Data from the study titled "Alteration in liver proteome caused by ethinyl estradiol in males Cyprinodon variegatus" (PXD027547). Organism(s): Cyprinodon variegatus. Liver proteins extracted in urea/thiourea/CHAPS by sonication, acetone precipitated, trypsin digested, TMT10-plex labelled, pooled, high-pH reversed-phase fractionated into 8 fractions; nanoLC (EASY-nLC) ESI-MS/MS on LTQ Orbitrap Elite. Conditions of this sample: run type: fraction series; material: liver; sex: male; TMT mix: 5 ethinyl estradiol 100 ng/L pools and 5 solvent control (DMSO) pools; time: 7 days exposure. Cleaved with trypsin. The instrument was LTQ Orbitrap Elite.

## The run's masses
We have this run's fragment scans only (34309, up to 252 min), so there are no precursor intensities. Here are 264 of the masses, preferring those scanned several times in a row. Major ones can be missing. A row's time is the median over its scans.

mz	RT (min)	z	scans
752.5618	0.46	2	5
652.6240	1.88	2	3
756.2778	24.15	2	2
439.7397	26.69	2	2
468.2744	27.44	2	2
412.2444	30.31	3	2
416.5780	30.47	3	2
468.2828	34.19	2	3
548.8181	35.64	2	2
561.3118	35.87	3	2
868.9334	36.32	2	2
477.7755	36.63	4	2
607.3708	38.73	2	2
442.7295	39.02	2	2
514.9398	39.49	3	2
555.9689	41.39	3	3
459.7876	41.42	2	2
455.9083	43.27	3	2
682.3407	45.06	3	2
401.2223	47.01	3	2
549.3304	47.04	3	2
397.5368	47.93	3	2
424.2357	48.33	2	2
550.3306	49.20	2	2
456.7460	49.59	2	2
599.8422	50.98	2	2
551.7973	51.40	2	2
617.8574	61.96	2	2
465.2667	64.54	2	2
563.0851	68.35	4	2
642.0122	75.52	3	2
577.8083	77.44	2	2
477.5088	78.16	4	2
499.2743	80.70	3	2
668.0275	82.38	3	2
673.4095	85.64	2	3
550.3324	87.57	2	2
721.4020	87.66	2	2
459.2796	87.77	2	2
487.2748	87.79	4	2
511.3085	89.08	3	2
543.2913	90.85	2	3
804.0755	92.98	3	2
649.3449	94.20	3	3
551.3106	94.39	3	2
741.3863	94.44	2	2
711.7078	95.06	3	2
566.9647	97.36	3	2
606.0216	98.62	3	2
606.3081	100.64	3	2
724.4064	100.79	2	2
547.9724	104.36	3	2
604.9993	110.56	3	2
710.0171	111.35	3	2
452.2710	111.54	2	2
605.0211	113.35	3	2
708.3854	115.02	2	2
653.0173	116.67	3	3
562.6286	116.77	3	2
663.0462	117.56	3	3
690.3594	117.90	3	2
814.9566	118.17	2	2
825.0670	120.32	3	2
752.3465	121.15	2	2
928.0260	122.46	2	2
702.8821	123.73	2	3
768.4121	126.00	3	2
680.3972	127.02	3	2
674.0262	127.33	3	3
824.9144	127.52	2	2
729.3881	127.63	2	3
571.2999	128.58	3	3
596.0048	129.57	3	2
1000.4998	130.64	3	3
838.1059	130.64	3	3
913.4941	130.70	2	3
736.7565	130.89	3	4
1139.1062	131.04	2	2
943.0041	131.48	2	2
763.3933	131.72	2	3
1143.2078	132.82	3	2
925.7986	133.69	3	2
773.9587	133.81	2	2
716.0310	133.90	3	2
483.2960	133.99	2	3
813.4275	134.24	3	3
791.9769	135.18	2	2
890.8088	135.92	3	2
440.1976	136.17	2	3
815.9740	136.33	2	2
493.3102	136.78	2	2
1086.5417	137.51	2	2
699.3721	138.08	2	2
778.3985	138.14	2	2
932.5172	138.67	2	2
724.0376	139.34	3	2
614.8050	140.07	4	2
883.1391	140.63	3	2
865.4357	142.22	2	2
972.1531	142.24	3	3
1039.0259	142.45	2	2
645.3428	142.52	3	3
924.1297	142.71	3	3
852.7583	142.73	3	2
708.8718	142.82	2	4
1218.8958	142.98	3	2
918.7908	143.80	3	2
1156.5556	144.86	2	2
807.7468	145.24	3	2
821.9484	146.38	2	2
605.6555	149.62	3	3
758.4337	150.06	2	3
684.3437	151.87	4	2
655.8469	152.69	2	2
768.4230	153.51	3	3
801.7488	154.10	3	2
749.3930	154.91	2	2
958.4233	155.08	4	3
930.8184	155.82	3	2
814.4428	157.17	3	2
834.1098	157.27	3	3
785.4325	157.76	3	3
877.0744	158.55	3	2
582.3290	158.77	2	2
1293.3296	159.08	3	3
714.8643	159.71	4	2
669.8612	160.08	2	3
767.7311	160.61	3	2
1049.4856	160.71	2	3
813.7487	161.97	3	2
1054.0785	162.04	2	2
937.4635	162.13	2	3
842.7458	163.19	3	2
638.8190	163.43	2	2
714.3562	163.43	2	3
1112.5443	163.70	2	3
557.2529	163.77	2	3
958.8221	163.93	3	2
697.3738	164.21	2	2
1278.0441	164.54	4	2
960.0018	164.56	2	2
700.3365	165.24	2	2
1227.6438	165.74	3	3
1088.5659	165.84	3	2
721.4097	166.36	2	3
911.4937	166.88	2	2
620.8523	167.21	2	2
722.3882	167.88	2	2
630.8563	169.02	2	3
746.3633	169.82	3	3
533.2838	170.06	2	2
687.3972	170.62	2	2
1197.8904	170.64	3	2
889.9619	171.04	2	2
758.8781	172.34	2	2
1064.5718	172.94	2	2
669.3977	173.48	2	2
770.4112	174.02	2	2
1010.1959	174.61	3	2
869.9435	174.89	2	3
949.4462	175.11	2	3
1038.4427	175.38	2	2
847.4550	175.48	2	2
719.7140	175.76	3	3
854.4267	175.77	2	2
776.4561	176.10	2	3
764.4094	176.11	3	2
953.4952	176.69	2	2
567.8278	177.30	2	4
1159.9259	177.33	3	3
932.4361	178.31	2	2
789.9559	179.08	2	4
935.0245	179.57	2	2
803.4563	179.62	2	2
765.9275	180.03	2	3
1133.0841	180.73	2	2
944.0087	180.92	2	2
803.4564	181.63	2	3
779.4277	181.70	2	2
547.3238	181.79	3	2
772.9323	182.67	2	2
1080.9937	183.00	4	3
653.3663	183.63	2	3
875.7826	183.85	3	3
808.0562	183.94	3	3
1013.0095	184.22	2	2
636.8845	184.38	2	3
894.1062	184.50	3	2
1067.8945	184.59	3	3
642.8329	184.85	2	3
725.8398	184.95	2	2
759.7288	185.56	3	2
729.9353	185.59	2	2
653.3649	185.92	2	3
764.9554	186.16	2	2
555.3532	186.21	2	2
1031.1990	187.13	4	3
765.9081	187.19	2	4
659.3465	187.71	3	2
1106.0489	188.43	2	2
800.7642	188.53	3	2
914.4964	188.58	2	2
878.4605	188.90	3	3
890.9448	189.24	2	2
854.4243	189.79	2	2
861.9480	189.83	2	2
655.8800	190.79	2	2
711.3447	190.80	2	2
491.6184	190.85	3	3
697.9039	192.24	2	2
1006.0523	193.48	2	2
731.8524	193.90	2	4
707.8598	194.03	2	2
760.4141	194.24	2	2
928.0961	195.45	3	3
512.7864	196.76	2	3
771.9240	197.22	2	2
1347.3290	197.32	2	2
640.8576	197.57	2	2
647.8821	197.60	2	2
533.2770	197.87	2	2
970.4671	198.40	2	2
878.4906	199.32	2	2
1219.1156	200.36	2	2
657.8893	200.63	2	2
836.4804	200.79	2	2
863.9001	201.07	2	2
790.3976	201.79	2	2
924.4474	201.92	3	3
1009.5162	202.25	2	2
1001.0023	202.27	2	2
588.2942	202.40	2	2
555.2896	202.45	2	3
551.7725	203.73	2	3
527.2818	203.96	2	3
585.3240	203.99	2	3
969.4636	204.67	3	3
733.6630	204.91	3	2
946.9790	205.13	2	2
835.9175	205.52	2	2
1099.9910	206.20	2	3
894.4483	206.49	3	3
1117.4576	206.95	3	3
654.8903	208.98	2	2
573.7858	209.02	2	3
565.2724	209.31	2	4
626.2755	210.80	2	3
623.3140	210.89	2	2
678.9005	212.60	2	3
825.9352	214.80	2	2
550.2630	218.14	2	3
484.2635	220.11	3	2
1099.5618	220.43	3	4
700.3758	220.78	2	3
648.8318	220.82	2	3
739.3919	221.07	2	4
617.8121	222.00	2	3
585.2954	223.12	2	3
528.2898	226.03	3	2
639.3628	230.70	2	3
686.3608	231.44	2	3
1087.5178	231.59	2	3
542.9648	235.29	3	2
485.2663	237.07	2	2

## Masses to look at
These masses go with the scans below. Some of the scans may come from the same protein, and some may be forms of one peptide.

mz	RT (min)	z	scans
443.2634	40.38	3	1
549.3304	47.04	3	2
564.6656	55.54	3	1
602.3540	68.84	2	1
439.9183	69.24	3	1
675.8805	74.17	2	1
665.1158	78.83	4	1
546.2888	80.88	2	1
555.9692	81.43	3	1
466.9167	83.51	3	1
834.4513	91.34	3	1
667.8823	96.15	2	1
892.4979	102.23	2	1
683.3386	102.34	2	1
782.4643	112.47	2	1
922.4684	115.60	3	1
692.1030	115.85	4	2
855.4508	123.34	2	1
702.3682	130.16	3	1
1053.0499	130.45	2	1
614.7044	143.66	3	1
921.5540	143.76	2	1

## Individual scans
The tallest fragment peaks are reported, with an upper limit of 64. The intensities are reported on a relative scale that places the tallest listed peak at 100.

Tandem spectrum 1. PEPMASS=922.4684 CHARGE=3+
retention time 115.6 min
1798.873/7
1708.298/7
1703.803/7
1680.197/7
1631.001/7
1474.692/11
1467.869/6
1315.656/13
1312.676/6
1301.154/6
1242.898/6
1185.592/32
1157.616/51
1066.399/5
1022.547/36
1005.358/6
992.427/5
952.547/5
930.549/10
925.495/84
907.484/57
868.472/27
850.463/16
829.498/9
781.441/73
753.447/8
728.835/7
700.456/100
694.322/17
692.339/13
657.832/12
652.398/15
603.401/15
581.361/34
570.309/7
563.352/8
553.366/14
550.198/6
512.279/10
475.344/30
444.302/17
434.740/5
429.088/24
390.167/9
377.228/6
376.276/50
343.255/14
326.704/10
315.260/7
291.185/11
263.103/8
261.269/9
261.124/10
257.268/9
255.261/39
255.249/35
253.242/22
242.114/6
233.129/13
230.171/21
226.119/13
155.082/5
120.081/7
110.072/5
Proposed peptide: [TMT6plex]-ITHAESGPYEC[Carbamidomethyl]VFDTEPQVK[TMT6plex]
Reliability: near certain
Next best: none in contention
Annotation: {"H immonium": 110.072, "F immonium": 120.081, "int(GP)": 155.082, "int(PQ)": 226.119, "intact tag": 230.171, "int(PY-CO)": 233.129, "int(SGP)": 242.114, "int(PY)": 261.124, "int(FD)": 263.103, "b3^2+": 291.185, "a1": 315.260, "b4^2+": 326.704, "b1": 343.255, "y1": 376.276, "int(PYE)": 390.167, "b6^2+": 434.740, "b2": 444.302, "y2": 475.344, "int(PYEC[Carbamidomethyl])": 550.198, "a3": 553.366, "b3-H2O": 563.352, "b3": 581.361, "y3": 603.401, "b4": 652.398, "b10^2+": 657.832, "y4": 700.456, "b11-H2O^2+": 728.835, "a5": 753.447, "b5": 781.441, "y5": 829.498, "b6-H2O": 850.463, "b6": 868.472, "b7-H2O": 907.484, "b7": 925.495, "y6": 930.549, "b8": 1022.547, "b11": 1474.692}

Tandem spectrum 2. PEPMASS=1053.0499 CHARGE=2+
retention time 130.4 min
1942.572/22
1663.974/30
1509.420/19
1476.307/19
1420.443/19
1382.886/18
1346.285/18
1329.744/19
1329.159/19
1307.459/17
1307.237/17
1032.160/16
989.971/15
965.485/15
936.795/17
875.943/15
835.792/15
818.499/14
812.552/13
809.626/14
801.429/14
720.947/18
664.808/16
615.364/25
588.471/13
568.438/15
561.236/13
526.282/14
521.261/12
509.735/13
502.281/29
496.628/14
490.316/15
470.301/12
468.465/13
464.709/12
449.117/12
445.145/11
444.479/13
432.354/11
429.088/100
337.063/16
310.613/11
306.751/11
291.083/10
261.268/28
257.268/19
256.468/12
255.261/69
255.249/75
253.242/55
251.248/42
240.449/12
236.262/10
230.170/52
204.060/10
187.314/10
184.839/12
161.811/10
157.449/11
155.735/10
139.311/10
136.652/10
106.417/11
Proposed peptide: no reliable match

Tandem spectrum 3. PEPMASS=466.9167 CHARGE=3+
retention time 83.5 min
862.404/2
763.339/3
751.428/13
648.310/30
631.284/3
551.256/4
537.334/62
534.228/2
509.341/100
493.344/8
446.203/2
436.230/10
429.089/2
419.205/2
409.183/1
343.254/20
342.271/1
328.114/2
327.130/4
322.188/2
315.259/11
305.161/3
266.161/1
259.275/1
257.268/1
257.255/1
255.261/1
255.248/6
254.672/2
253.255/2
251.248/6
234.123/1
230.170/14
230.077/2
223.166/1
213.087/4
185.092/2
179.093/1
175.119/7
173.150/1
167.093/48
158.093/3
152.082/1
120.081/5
Proposed peptide: [TMT6plex]-LH[Carbamidomethyl]VDPDNFR
Reliability: very likely
Next best: none in contention
Annotation: {"F immonium": 120.081, "y1-NH3": 158.093, "y1": 175.119, "int(DP-CO)": 185.092, "int(DP)": 213.087, "int(DN)": 230.077, "intact tag": 230.170, "y2-NH3": 305.161, "a1": 315.259, "y2": 322.188, "int(PDN)": 327.130, "int(DPD)": 328.114, "b1": 343.254, "int(H[Carbamidomethyl]VD)": 409.183, "y3-NH3": 419.205, "y3": 436.230, "a2": 509.341, "y4-NH3": 534.228, "b2": 537.334, "y4": 551.256, "y5-NH3": 631.284, "y5": 648.310, "b4": 751.428, "y6": 763.339, "y7": 862.404}

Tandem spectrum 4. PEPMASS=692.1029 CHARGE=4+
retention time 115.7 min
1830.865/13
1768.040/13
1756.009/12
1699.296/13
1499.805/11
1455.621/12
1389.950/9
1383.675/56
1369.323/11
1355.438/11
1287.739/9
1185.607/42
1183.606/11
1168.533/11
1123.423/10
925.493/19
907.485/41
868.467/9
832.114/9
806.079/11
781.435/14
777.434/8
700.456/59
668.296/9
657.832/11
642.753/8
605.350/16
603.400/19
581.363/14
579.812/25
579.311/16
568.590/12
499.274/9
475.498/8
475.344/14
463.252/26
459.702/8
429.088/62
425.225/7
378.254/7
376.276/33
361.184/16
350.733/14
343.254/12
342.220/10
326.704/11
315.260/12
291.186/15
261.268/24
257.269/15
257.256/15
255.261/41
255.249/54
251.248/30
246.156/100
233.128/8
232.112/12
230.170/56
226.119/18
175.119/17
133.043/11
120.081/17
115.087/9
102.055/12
Same neutral mass as scan 1, at another charge and at about the same time. The peaks in common include that scan's b5, b6, b7, b10^2+, y1, y2, y3 and y4.
Proposed peptide: [TMT6plex]-ITHAESGPYEC[Carbamidomethyl]VFDTEPQVK[TMT6plex]
Reliability: near certain
Next best: none in contention
Annotation: {"E immonium": 102.055, "F immonium": 120.081, "C(cam) immonium": 133.043, "intact tag": 230.170, "b3^2+": 291.186, "a1": 315.260, "b4^2+": 326.704, "y4-NH3^2+": 342.220, "b1": 343.254, "y4^2+": 350.733, "y1": 376.276, "b7^2+": 463.252, "y2": 475.344, "b3": 581.363, "y3": 603.400, "b10^2+": 657.832, "y4": 700.456, "b5": 781.435, "b6": 868.467, "b7-H2O": 907.485, "b7": 925.493, "b9": 1185.607}

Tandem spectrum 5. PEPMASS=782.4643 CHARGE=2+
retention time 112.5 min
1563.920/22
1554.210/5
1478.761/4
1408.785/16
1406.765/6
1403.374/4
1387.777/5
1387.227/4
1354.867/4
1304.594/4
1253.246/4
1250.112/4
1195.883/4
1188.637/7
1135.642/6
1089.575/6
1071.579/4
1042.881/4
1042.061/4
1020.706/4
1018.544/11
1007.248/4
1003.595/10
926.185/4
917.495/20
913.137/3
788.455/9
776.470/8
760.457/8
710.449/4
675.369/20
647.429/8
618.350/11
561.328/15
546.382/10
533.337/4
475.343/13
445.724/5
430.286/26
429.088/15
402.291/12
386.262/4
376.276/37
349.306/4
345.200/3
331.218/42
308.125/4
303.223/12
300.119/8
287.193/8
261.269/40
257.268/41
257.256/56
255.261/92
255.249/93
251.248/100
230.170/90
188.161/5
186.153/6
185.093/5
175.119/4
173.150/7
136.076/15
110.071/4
Proposed peptide: [TMT6plex]-TVMGGLETAVK[TMT6plex]
Reliability: near certain
Next best: none in contention
Annotation: {"intact tag": 230.170, "a1": 303.223, "b1": 331.218, "y1": 376.276, "a2": 402.291, "b2": 430.286, "y2": 475.343, "a3": 533.337, "y3": 546.382, "b3": 561.328, "b4": 618.350, "y4": 647.429, "b5": 675.369, "a6": 760.457, "y5": 776.470, "b6": 788.455, "b7": 917.495, "y8": 1003.595, "b8": 1018.544, "b9-H2O": 1071.579, "b9": 1089.575, "prec": 1563.920}

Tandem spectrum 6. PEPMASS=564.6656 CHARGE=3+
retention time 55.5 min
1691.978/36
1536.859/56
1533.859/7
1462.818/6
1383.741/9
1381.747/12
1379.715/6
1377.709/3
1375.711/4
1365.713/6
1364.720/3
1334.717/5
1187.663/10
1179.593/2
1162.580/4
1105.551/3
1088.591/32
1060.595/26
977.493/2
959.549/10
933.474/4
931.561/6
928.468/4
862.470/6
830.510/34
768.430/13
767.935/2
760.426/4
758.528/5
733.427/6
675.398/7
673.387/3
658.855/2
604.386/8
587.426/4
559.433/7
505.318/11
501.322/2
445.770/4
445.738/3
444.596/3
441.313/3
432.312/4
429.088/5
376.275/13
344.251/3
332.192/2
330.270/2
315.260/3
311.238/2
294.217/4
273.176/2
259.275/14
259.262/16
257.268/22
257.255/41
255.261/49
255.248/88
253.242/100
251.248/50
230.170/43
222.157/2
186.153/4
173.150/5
Proposed peptide: [TMT6plex]-K[TMT6plex]QEDEDIK[TMT6plex]
Reliability: toss-up
Next best: [TMT6plex]-K[TMT6plex]QDEEDIK[TMT6plex] (long shot)
Annotation for the first candidate: {"intact tag": 230.170, "b1^2+": 294.217, "y1": 376.275, "a1": 559.433, "b1": 587.426, "y3": 604.386, "b7^2+": 658.855, "y4": 733.427, "a4": 931.561, "b4": 959.549, "y6": 977.493, "a5": 1060.595, "b5": 1088.591, "y7": 1105.551, "prec": 1691.978}

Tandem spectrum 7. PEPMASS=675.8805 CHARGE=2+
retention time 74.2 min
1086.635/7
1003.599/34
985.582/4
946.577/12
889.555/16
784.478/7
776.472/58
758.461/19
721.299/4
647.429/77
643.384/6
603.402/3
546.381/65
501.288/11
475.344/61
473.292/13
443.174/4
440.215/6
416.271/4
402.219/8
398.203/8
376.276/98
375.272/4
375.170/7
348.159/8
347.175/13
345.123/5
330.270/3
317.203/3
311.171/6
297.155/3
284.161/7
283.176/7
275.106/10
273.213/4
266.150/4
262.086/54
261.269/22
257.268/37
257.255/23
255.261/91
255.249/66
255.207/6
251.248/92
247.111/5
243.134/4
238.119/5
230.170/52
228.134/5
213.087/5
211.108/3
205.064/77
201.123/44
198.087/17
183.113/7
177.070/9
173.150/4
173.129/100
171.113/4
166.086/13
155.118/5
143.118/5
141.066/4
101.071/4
Against scan 5, this peptide measures about 213.17 Da lighter. Recurring here: that scan's y1, y2, y3, y4, y5 and y8. Moved by the same mass: that scan's b3 to 348.159.
Proposed peptide: TVM[Oxidation]GGLETAVK[TMT6plex]
Reliability: near certain
Next best: none in contention
Annotation: {"int(GL-CO)": 143.118, "int(GL)": 171.113, "a2": 173.129, "int(M[Oxidation]G-CO)": 177.070, "b2-H2O": 183.113, "b2": 201.123, "int(M[Oxidation]G)": 205.064, "int(GGL)": 228.134, "intact tag": 230.170, "int(LE)": 243.134, "int(VM[Oxidation])": 247.111, "int(M[Oxidation]GG)": 262.086, "b3-CH4SO": 284.161, "b3": 348.159, "int(M[Oxidation]GGL)": 375.170, "y1": 376.276, "b5-CH4SO": 398.203, "y2": 475.344, "y3": 546.381, "y4": 647.429, "y5-H2O": 758.461, "y5": 776.472, "y6": 889.555, "y7": 946.577, "y8-H2O": 985.582, "y8": 1003.599, "y9-CH4SO": 1086.635}

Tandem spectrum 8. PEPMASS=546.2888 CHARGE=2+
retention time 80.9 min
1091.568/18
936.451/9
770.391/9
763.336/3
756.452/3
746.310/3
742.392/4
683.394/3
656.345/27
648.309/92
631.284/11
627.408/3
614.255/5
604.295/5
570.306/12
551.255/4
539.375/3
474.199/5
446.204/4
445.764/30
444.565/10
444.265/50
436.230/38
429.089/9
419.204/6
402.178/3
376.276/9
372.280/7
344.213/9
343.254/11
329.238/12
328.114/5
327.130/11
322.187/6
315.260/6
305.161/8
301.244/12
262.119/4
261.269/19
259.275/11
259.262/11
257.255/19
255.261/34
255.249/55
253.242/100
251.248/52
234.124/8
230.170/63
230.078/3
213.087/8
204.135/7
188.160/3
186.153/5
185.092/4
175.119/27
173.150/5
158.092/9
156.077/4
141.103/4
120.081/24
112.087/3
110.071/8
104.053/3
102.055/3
Compared with scan 3, this peptide measures about 307.17 Da lighter. The peaks in common include that scan's y1, y2, y3, y4, y5 and y6. Shifted by that mass: that scan's b4 to 444.265 (b2 here).
Proposed peptide: [TMT6plex]-VDPDNFR
Reliability: near certain
Next best: none in contention
Annotation: {"R-NH3 immonium": 112.087, "F immonium": 120.081, "y1-NH3": 158.092, "y1": 175.119, "intact tag": 230.170, "a1": 301.244, "y2-NH3": 305.161, "y2": 322.187, "int(PDN)": 327.130, "int(DPD)": 328.114, "b1": 329.238, "y3-NH3": 419.204, "y3": 436.230, "b2": 444.265, "int(PDNF)": 474.199, "y4": 551.255, "y5-NH3": 631.284, "y5": 648.309, "b4": 656.345, "a5": 742.392, "y6-NH3": 746.310, "y6": 763.336, "b5": 770.391, "prec": 1091.568}

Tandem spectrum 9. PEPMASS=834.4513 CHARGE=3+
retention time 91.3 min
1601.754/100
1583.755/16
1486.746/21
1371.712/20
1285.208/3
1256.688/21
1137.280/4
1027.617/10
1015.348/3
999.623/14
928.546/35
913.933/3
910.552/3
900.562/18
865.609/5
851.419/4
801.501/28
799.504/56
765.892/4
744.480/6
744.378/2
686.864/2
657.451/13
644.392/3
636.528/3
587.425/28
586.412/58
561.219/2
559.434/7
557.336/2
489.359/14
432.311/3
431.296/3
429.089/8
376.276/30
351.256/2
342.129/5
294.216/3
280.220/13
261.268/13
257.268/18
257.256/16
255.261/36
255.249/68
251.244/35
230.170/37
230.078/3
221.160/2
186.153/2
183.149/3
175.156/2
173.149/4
Proposed peptide: [TMT6plex]-K[TMT6plex]PDEVNDDDDVGSAPLK[TMT6plex]
Reliability: near certain
Next best: none in contention
Annotation: {"int(ND)": 230.078, "intact tag": 230.170, "b1^2+": 294.216, "int(PDE)": 342.129, "y1": 376.276, "y2": 489.359, "a1": 559.434, "y3": 586.412, "b1": 587.425, "y4": 657.451, "y5": 744.480, "b3": 799.504, "y6": 801.501, "y7": 900.562, "b13-H2O^2+": 913.933, "b4": 928.546, "a5": 999.623, "b5": 1027.617, "b7": 1256.688, "b8": 1371.712, "b9": 1486.746, "b10-H2O": 1583.755, "b10": 1601.754}

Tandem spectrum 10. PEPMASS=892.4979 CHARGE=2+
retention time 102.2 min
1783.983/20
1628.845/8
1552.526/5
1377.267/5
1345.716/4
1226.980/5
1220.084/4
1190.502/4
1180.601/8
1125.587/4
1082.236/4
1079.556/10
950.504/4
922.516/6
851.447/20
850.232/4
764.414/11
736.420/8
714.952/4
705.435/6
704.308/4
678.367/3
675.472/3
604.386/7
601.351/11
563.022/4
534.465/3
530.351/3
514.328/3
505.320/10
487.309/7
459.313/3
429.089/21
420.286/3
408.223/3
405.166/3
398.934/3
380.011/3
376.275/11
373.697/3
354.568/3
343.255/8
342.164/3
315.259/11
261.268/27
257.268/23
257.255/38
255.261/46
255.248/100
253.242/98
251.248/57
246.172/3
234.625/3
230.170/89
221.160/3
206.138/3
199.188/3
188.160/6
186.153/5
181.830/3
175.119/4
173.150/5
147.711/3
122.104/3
Proposed peptide: [TMT6plex]-IGSNYSVETVEK[TMT6plex]
Reliability: near certain
Next best: none in contention
Annotation: {"intact tag": 230.170, "a1": 315.259, "b1": 343.255, "y1": 376.275, "a3": 459.313, "b3": 487.309, "y2": 505.320, "b4": 601.351, "y3": 604.386, "y4": 705.435, "a5": 736.420, "b5": 764.414, "b6": 851.447, "a7": 922.516, "b7": 950.504, "b8": 1079.556, "b9": 1180.601, "prec": 1783.983}

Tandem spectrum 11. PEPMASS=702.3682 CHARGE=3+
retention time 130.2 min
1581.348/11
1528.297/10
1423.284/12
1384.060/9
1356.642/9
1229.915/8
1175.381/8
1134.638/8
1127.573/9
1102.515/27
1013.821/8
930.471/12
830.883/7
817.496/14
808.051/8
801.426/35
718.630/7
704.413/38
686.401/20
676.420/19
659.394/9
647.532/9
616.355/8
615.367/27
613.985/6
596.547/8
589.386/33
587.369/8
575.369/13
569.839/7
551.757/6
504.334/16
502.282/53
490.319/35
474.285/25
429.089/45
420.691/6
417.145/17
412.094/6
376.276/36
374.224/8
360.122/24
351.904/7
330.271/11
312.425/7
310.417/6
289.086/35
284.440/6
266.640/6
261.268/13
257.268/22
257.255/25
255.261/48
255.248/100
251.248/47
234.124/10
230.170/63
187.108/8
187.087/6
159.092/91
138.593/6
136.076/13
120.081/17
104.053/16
Proposed peptide: [TMT6plex]-GSQLADEN[Deamidated]GWLDVNK[TMT6plex]
Reliability: very likely
Next best: none in contention
Annotation: {"W immonium": 159.092, "intact tag": 230.170, "b2": 374.224, "y1": 376.276, "a3": 474.285, "y2": 490.319, "b3": 502.282, "a4": 587.369, "y3": 589.386, "b4": 615.367, "b5": 686.401, "y4": 704.413, "b6": 801.426, "y5": 817.496, "b7": 930.471, "b9": 1102.515}

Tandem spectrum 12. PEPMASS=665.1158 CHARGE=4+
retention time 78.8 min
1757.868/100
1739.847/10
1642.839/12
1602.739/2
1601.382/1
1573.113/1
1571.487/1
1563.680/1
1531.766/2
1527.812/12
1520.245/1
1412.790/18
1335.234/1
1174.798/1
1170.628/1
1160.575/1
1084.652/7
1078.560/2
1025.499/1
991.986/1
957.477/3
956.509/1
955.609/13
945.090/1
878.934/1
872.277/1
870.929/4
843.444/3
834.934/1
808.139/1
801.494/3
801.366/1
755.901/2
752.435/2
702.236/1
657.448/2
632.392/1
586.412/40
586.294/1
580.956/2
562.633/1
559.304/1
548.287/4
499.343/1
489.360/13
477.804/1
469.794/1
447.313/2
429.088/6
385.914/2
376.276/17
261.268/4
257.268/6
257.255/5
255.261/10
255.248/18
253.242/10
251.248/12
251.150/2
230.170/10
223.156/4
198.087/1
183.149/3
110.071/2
Relative to scan 9, this peptide measures about 156.10 Da heavier. The peaks in common include scan 9's y1, y2, y3 and y4. Moved by the same mass: that scan's b3 to 955.609 (b4 here), b4 to 1084.652 (b5 here), b7 to 1412.790 (b8 here), b8 to 1527.812 (b9 here), b9 to 1642.839 (b10 here).
Proposed peptide: [TMT6plex]-RK[TMT6plex]PDEVNDDDDVGSAPLK[TMT6plex]
Reliability: near certain
Next best: none in contention
Annotation: {"intact tag": 230.170, "y1": 376.276, "b4-NH3^2+": 469.794, "y2": 489.360, "b10^3+": 548.287, "y3": 586.412, "y4": 657.448, "b9-NH3^2+": 755.901, "b11-NH3^2+": 870.929, "b4": 955.609, "b13^2+": 957.477, "b14-H2O^2+": 991.986, "b5": 1084.652, "b8": 1412.790, "b9": 1527.812, "b10": 1642.839, "b11-H2O": 1739.847, "b11": 1757.868}

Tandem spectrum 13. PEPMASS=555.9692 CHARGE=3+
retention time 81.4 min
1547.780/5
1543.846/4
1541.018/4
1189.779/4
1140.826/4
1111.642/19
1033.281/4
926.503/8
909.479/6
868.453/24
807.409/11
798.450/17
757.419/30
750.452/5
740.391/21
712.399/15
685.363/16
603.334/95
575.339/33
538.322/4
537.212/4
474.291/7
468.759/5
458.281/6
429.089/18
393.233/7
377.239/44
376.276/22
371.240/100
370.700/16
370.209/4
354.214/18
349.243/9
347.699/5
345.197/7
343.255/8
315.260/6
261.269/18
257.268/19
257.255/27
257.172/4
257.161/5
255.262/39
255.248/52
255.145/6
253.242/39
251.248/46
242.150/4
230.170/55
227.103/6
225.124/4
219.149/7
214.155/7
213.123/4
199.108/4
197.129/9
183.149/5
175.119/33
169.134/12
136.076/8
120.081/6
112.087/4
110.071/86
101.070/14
Proposed peptide: [TMT6plex]-FPEHQLQADPVR
Reliability: near certain
Next best: none in contention
Annotation: {"Q immonium": 101.070, "H immonium": 110.071, "R-NH3 immonium": 112.087, "F immonium": 120.081, "int(PV-CO)": 169.134, "y1": 175.119, "int(PV)": 197.129, "int(PE-CO)": 199.108, "int(QL-CO)": 214.155, "int(PE)": 227.103, "intact tag": 230.170, "int(QL)": 242.150, "y2-NH3": 257.161, "a1": 349.243, "y3-NH3": 354.214, "int(QLQ)": 370.209, "b4^2+": 370.700, "y3": 371.240, "b1": 377.239, "b2": 474.291, "a3": 575.339, "b3": 603.334, "y6": 685.363, "a4": 712.399, "b4": 740.391, "y7": 798.450, "b5": 868.453, "y8-NH3": 909.479, "y8": 926.503}

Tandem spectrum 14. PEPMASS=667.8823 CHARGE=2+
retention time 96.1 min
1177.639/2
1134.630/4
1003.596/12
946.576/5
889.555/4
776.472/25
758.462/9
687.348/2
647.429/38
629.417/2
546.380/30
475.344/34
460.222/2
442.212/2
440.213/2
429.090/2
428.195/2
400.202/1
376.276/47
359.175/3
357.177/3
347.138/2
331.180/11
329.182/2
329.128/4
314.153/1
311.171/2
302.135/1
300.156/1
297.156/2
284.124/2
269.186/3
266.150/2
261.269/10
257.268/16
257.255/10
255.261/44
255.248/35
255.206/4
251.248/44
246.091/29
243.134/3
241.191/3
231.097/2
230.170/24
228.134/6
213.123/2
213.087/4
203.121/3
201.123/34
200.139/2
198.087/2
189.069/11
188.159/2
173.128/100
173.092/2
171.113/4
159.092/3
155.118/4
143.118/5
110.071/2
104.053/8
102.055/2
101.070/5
Compared with scan 5, this peptide measures about 229.16 Da lighter. Recurring here: scan 5's y1, y2, y3, y4, y5 and y8. Shifted by that mass: scan 5's b2 to 201.123.
Proposed peptide: TVMGGLETAVK[TMT6plex]
Reliability: near certain
Next best: none in contention
Annotation: {"E immonium": 102.055, "M immonium": 104.053, "int(GL-CO)": 143.118, "int(GL)": 171.113, "int(TA)": 173.092, "a2": 173.128, "int(MG)": 189.069, "b2": 201.123, "int(ET-H2O)": 213.087, "int(GGL)": 228.134, "intact tag": 230.170, "int(ET)": 231.097, "int(LE)": 243.134, "int(MGG)": 246.091, "int(ETA-H2O)": 284.124, "int(GLE)": 300.156, "int(ETA)": 302.135, "b3-H2O": 314.153, "int(GGLE)": 357.177, "int(MGGL)": 359.175, "y1": 376.276, "b5-H2O": 428.195, "y2": 475.344, "y3": 546.380, "y4-H2O": 629.417, "y4": 647.429, "y5-H2O": 758.462, "y5": 776.472, "y6": 889.555, "y7": 946.576, "y8": 1003.596, "y9": 1134.630}

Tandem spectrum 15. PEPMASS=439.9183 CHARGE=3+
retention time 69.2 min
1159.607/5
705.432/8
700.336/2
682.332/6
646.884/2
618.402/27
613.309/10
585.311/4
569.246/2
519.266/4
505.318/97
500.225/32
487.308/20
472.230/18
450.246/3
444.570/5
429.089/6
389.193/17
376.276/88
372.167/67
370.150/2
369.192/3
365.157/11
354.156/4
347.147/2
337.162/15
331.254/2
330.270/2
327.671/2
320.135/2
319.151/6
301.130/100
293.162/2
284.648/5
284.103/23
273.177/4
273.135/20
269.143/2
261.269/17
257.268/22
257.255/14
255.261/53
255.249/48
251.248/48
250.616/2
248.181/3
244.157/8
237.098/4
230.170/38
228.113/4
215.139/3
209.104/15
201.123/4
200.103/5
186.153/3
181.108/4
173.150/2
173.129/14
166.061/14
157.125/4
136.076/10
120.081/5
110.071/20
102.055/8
Proposed peptide: YHAQLSLEK[TMT6plex]
Reliability: near certain
Next best: none in contention
Annotation: {"E immonium": 102.055, "H immonium": 110.071, "Y immonium": 136.076, "int(LS-CO)": 173.129, "int(HA-CO)": 181.108, "int(AQ)": 200.103, "int(LS)": 201.123, "int(HA)": 209.104, "intact tag": 230.170, "y2-H2O^2+": 244.157, "b4^2+": 250.616, "a2": 273.135, "b2": 301.130, "int(HAQ)": 337.162, "b3-H2O": 354.156, "b3": 372.167, "y1": 376.276, "int(HAQL)": 450.246, "a4": 472.230, "y2-H2O": 487.308, "b4": 500.225, "y2": 505.318, "a5": 585.311, "b5": 613.309, "y3": 618.402, "b6-H2O": 682.332, "b6": 700.336, "y4": 705.432}

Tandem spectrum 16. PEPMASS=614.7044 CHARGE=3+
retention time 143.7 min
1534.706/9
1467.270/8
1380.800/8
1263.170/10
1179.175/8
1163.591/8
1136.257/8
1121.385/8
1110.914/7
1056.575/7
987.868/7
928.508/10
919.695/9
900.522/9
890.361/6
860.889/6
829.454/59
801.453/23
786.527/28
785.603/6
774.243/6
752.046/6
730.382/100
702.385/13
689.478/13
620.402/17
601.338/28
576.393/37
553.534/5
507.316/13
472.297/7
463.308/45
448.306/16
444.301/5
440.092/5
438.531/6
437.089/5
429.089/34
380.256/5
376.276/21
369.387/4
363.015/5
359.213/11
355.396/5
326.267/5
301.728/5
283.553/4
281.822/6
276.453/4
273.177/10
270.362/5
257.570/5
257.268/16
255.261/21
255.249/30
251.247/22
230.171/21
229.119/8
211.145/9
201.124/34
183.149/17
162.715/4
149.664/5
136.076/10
Proposed peptide: [TMT6plex]-ELEEVVQPIISK[TMT6plex]
Reliability: near certain
Next best: none in contention
Annotation: {"int(PI-CO)": 183.149, "int(IS)": 201.124, "int(PI)": 211.145, "int(EV)": 229.119, "intact tag": 230.171, "b1": 359.213, "y1": 376.276, "a2": 444.301, "y2": 463.308, "b2": 472.297, "y3": 576.393, "b3": 601.338, "y4": 689.478, "a4": 702.385, "b4": 730.382, "y5": 786.527, "a5": 801.453, "b5": 829.454, "a6": 900.522, "b6": 928.508, "b7": 1056.575}

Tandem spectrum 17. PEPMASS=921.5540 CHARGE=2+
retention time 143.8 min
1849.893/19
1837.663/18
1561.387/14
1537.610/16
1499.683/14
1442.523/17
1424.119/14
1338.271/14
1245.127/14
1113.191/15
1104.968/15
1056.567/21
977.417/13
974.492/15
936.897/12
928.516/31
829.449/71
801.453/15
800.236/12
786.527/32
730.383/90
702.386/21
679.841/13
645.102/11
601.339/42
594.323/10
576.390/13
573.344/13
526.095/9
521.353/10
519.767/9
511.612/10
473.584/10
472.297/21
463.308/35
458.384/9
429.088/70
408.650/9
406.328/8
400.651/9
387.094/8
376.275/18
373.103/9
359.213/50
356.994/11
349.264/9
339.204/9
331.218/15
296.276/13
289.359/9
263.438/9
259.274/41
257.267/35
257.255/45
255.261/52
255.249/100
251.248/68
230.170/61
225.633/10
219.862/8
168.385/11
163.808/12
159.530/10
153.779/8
The same neutral mass as scan 16, in a different charge state and at about the same time. The peaks in common include scan 16's b4, b5, b6, b7, y1, y2, y3 and y5.
Proposed peptide: [TMT6plex]-ELEEVVQPIISK[TMT6plex]
Reliability: near certain
Next best: none in contention
Annotation: {"intact tag": 230.170, "a1": 331.218, "int(QPI)": 339.204, "b1": 359.213, "y1": 376.275, "y2": 463.308, "b2": 472.297, "a3": 573.344, "y3": 576.390, "b3": 601.339, "a4": 702.386, "b4": 730.383, "y5": 786.527, "a5": 801.453, "b5": 829.449, "b6": 928.516, "b7": 1056.567}

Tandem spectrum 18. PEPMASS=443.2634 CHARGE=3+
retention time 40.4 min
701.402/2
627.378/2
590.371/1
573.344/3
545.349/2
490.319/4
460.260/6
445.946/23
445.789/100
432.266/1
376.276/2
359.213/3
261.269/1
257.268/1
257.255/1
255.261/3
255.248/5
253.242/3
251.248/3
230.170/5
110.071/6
Proposed peptide: [TMT6plex]-ETLQHNK[TMT6plex]
Reliability: very likely
Next best: none in contention
Annotation: {"H immonium": 110.071, "intact tag": 230.170, "b1": 359.213, "y1": 376.276, "a2": 432.266, "b2": 460.260, "y2": 490.319, "a3": 545.349, "b3": 573.344, "y3": 627.378, "b4": 701.402}

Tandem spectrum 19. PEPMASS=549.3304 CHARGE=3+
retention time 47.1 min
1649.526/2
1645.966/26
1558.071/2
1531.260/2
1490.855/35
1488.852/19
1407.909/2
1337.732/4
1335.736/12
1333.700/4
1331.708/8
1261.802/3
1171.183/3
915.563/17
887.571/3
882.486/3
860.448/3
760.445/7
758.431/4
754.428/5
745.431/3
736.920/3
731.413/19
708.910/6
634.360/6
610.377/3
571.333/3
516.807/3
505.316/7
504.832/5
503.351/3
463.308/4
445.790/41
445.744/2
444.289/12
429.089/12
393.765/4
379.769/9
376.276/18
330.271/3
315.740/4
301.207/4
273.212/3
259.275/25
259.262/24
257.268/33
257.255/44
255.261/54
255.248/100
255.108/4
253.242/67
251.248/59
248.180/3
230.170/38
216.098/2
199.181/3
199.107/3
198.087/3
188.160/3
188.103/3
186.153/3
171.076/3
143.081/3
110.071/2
Proposed peptide: [TMT6plex]-AK[TMT6plex]QEPEEK[TMT6plex]
Reliability: very likely
Next best: none in contention
Annotation: {"intact tag": 230.170, "a1": 273.212, "b1": 301.207, "y1": 376.276, "b3^2+": 393.765, "y2": 505.316, "b6^2+": 571.333, "y3": 634.360, "y4": 731.413, "y5": 860.448, "a4": 887.571, "b4": 915.563, "prec": 1645.966}

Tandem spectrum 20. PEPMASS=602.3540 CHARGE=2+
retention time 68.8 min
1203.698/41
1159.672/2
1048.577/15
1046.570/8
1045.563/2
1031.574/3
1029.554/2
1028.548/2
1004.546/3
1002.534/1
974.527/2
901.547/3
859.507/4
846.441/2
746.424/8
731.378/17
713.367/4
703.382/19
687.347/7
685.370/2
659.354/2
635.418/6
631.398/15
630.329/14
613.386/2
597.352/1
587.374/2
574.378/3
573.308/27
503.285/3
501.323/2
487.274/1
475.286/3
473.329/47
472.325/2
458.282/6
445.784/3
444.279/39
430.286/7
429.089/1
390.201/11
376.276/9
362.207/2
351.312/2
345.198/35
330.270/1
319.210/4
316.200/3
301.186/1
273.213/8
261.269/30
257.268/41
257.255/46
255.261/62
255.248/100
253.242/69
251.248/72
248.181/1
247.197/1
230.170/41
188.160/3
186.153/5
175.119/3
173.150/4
Proposed peptide: [TMT6plex]-DIDGTPK[TMT6plex]
Reliability: near certain
Next best: none in contention
Annotation: {"intact tag": 230.170, "y4^2+": 316.200, "b1": 345.198, "y1": 376.276, "a2": 430.286, "b2": 458.282, "y2": 473.329, "b3": 573.308, "y3": 574.378, "y4-H2O": 613.386, "b4": 630.329, "y4": 631.398, "a5": 703.382, "b5-H2O": 713.367, "b5": 731.378, "y5": 746.424, "y6": 859.507, "prec": 1203.698}

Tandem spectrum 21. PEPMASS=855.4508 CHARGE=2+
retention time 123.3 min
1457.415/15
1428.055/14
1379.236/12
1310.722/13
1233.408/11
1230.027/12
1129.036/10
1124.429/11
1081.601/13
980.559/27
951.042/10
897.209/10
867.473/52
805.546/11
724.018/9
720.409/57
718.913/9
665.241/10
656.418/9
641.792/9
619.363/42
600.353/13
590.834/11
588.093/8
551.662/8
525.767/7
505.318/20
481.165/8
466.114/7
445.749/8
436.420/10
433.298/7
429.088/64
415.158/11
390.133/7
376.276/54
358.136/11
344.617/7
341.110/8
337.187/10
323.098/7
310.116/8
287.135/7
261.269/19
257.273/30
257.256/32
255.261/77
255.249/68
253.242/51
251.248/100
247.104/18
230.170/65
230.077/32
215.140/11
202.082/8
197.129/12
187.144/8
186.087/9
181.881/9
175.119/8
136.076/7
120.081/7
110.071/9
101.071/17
Proposed peptide: DNQGTLTLFTNEK[TMT6plex]
Reliability: near certain
Next best: none in contention
Annotation: {"Q immonium": 101.071, "F immonium": 120.081, "a2": 202.082, "b2": 230.077, "intact tag": 230.170, "int(QGT)": 287.135, "b3-NH3": 341.110, "b3": 358.136, "y1": 376.276, "b4": 415.158, "y2": 505.318, "y3": 619.363, "y4": 720.409, "y5": 867.473, "y6": 980.559, "y7": 1081.601}

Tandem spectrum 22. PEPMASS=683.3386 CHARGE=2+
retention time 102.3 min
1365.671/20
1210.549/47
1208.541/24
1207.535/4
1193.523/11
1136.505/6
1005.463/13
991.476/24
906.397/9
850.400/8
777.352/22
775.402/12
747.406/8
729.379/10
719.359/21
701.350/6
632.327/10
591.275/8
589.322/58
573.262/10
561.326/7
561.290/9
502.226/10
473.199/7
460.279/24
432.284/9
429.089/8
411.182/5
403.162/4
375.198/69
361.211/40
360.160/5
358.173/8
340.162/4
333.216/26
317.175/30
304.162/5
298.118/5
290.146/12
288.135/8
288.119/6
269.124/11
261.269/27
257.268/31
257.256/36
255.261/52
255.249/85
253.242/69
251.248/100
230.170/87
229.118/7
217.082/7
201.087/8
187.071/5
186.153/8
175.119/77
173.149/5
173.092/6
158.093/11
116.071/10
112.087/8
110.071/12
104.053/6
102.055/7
Proposed peptide: [TMT6plex]-MVEWTDAER
Reliability: near certain
Next best: none in contention
Annotation: {"E immonium": 102.055, "M immonium": 104.053, "R-NH3 immonium": 112.087, "y1-NH3": 158.093, "y1": 175.119, "intact tag": 230.170, "int(TDA)": 288.119, "y2": 304.162, "a1": 333.216, "y3-NH3": 358.173, "b1": 361.211, "y3": 375.198, "int(WTD)": 403.162, "a2": 432.284, "b2": 460.279, "y4-NH3": 473.199, "a3": 561.326, "y5-H2O": 573.262, "b3": 589.322, "y5": 591.275, "a4": 747.406, "b4": 775.402, "y6": 777.352, "y7": 906.397, "b6": 991.476, "y8": 1005.463, "prec": 1365.671}

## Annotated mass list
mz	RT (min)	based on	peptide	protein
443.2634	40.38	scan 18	[TMT6plex]-ETLQHNK[TMT6plex]	Sulfide:quinone oxidoreductase, mitochondrial (A0A3Q2CNB5)
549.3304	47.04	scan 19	[TMT6plex]-AK[TMT6plex]QEPEEK[TMT6plex]	DNA topoisomerase I (A0A3Q2C6M7)
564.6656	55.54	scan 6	[TMT6plex]-K[TMT6plex]QEDEDIK[TMT6plex] (only a guess)	DNA topoisomerase I (A0A3Q2C6M7), if the peptide is right
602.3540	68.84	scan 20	[TMT6plex]-DIDGTPK[TMT6plex]	Hypoxia up-regulated protein 1 (A0A3Q2FCG5)
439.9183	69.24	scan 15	YHAQLSLEK[TMT6plex]	Basigin (A0A3Q2FJP5)
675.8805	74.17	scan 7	TVM[Oxidation]GGLETAVK[TMT6plex]	Hemoglobin subunit epsilon 1 (A0A3Q2D152) (or a close relative)
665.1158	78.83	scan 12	[TMT6plex]-RK[TMT6plex]PDEVNDDDDVGSAPLK[TMT6plex]	Basigin (A0A3Q2FJP5)
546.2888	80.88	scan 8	[TMT6plex]-VDPDNFR	Hemoglobin subunit epsilon 1 (A0A3Q2D152) (or a close relative)
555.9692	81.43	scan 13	[TMT6plex]-FPEHQLQADPVR	Hypoxia up-regulated protein 1 (A0A3Q2FCG5)
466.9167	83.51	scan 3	[TMT6plex]-LH[Carbamidomethyl]VDPDNFR	Hemoglobin subunit epsilon 1 (A0A3Q2D152) (or a close relative)
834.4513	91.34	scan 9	[TMT6plex]-K[TMT6plex]PDEVNDDDDVGSAPLK[TMT6plex]	Basigin (A0A3Q2FJP5)
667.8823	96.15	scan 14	TVMGGLETAVK[TMT6plex]	Hemoglobin subunit epsilon 1 (A0A3Q2D152) (or a close relative)
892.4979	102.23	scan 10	[TMT6plex]-IGSNYSVETVEK[TMT6plex]	Sulfide:quinone oxidoreductase, mitochondrial (A0A3Q2CNB5)
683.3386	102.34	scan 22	[TMT6plex]-MVEWTDAER	Hemoglobin subunit epsilon 1 (A0A3Q2D152) (or a close relative)
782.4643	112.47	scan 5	[TMT6plex]-TVMGGLETAVK[TMT6plex]	Hemoglobin subunit epsilon 1 (A0A3Q2D152) (or a close relative)
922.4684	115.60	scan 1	[TMT6plex]-ITHAESGPYEC[Carbamidomethyl]VFDTEPQVK[TMT6plex]	Basigin (A0A3Q2FJP5)
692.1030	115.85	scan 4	[TMT6plex]-ITHAESGPYEC[Carbamidomethyl]VFDTEPQVK[TMT6plex]	Basigin (A0A3Q2FJP5)
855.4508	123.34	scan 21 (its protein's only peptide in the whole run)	DNQGTLTLFTNEK[TMT6plex]	Aminomethyltransferase (A0A3Q2CTK3) (rests on one peptide)
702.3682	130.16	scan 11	[TMT6plex]-GSQLADEN[Deamidated]GWLDVNK[TMT6plex]	Sulfide:quinone oxidoreductase, mitochondrial (A0A3Q2CNB5)
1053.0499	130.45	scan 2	unlabelled	-
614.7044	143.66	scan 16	[TMT6plex]-ELEEVVQPIISK[TMT6plex]	Endoplasmic reticulum chaperone BIP (A0A3Q2EDD4)
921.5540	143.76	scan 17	[TMT6plex]-ELEEVVQPIISK[TMT6plex]	Endoplasmic reticulum chaperone BIP (A0A3Q2EDD4)

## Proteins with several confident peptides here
- Scans 1, 4, 9, 12 and 15: 4 peptides of Basigin (A0A3Q2FJP5). These scans cover residues 190-218 and 357-374 of its 392 residues.
- Scans 3, 5, 7, 8, 14 and 22: 4 peptides of Hemoglobin subunit epsilon 1 (A0A3Q2D152). These scans cover residues 1-9, 67-77 and 97-105 of its 148 residues.
- Scans 10, 11 and 18: 3 peptides of Sulfide:quinone oxidoreductase, mitochondrial (A0A3Q2CNB5). These scans cover residues 154-165 and 294-315 of its 438 residues.
- Scans 13 and 20: 2 peptides of Hypoxia up-regulated protein 1 (A0A3Q2FCG5). These scans cover residues 118-129 and 218-224 of its 952 residues.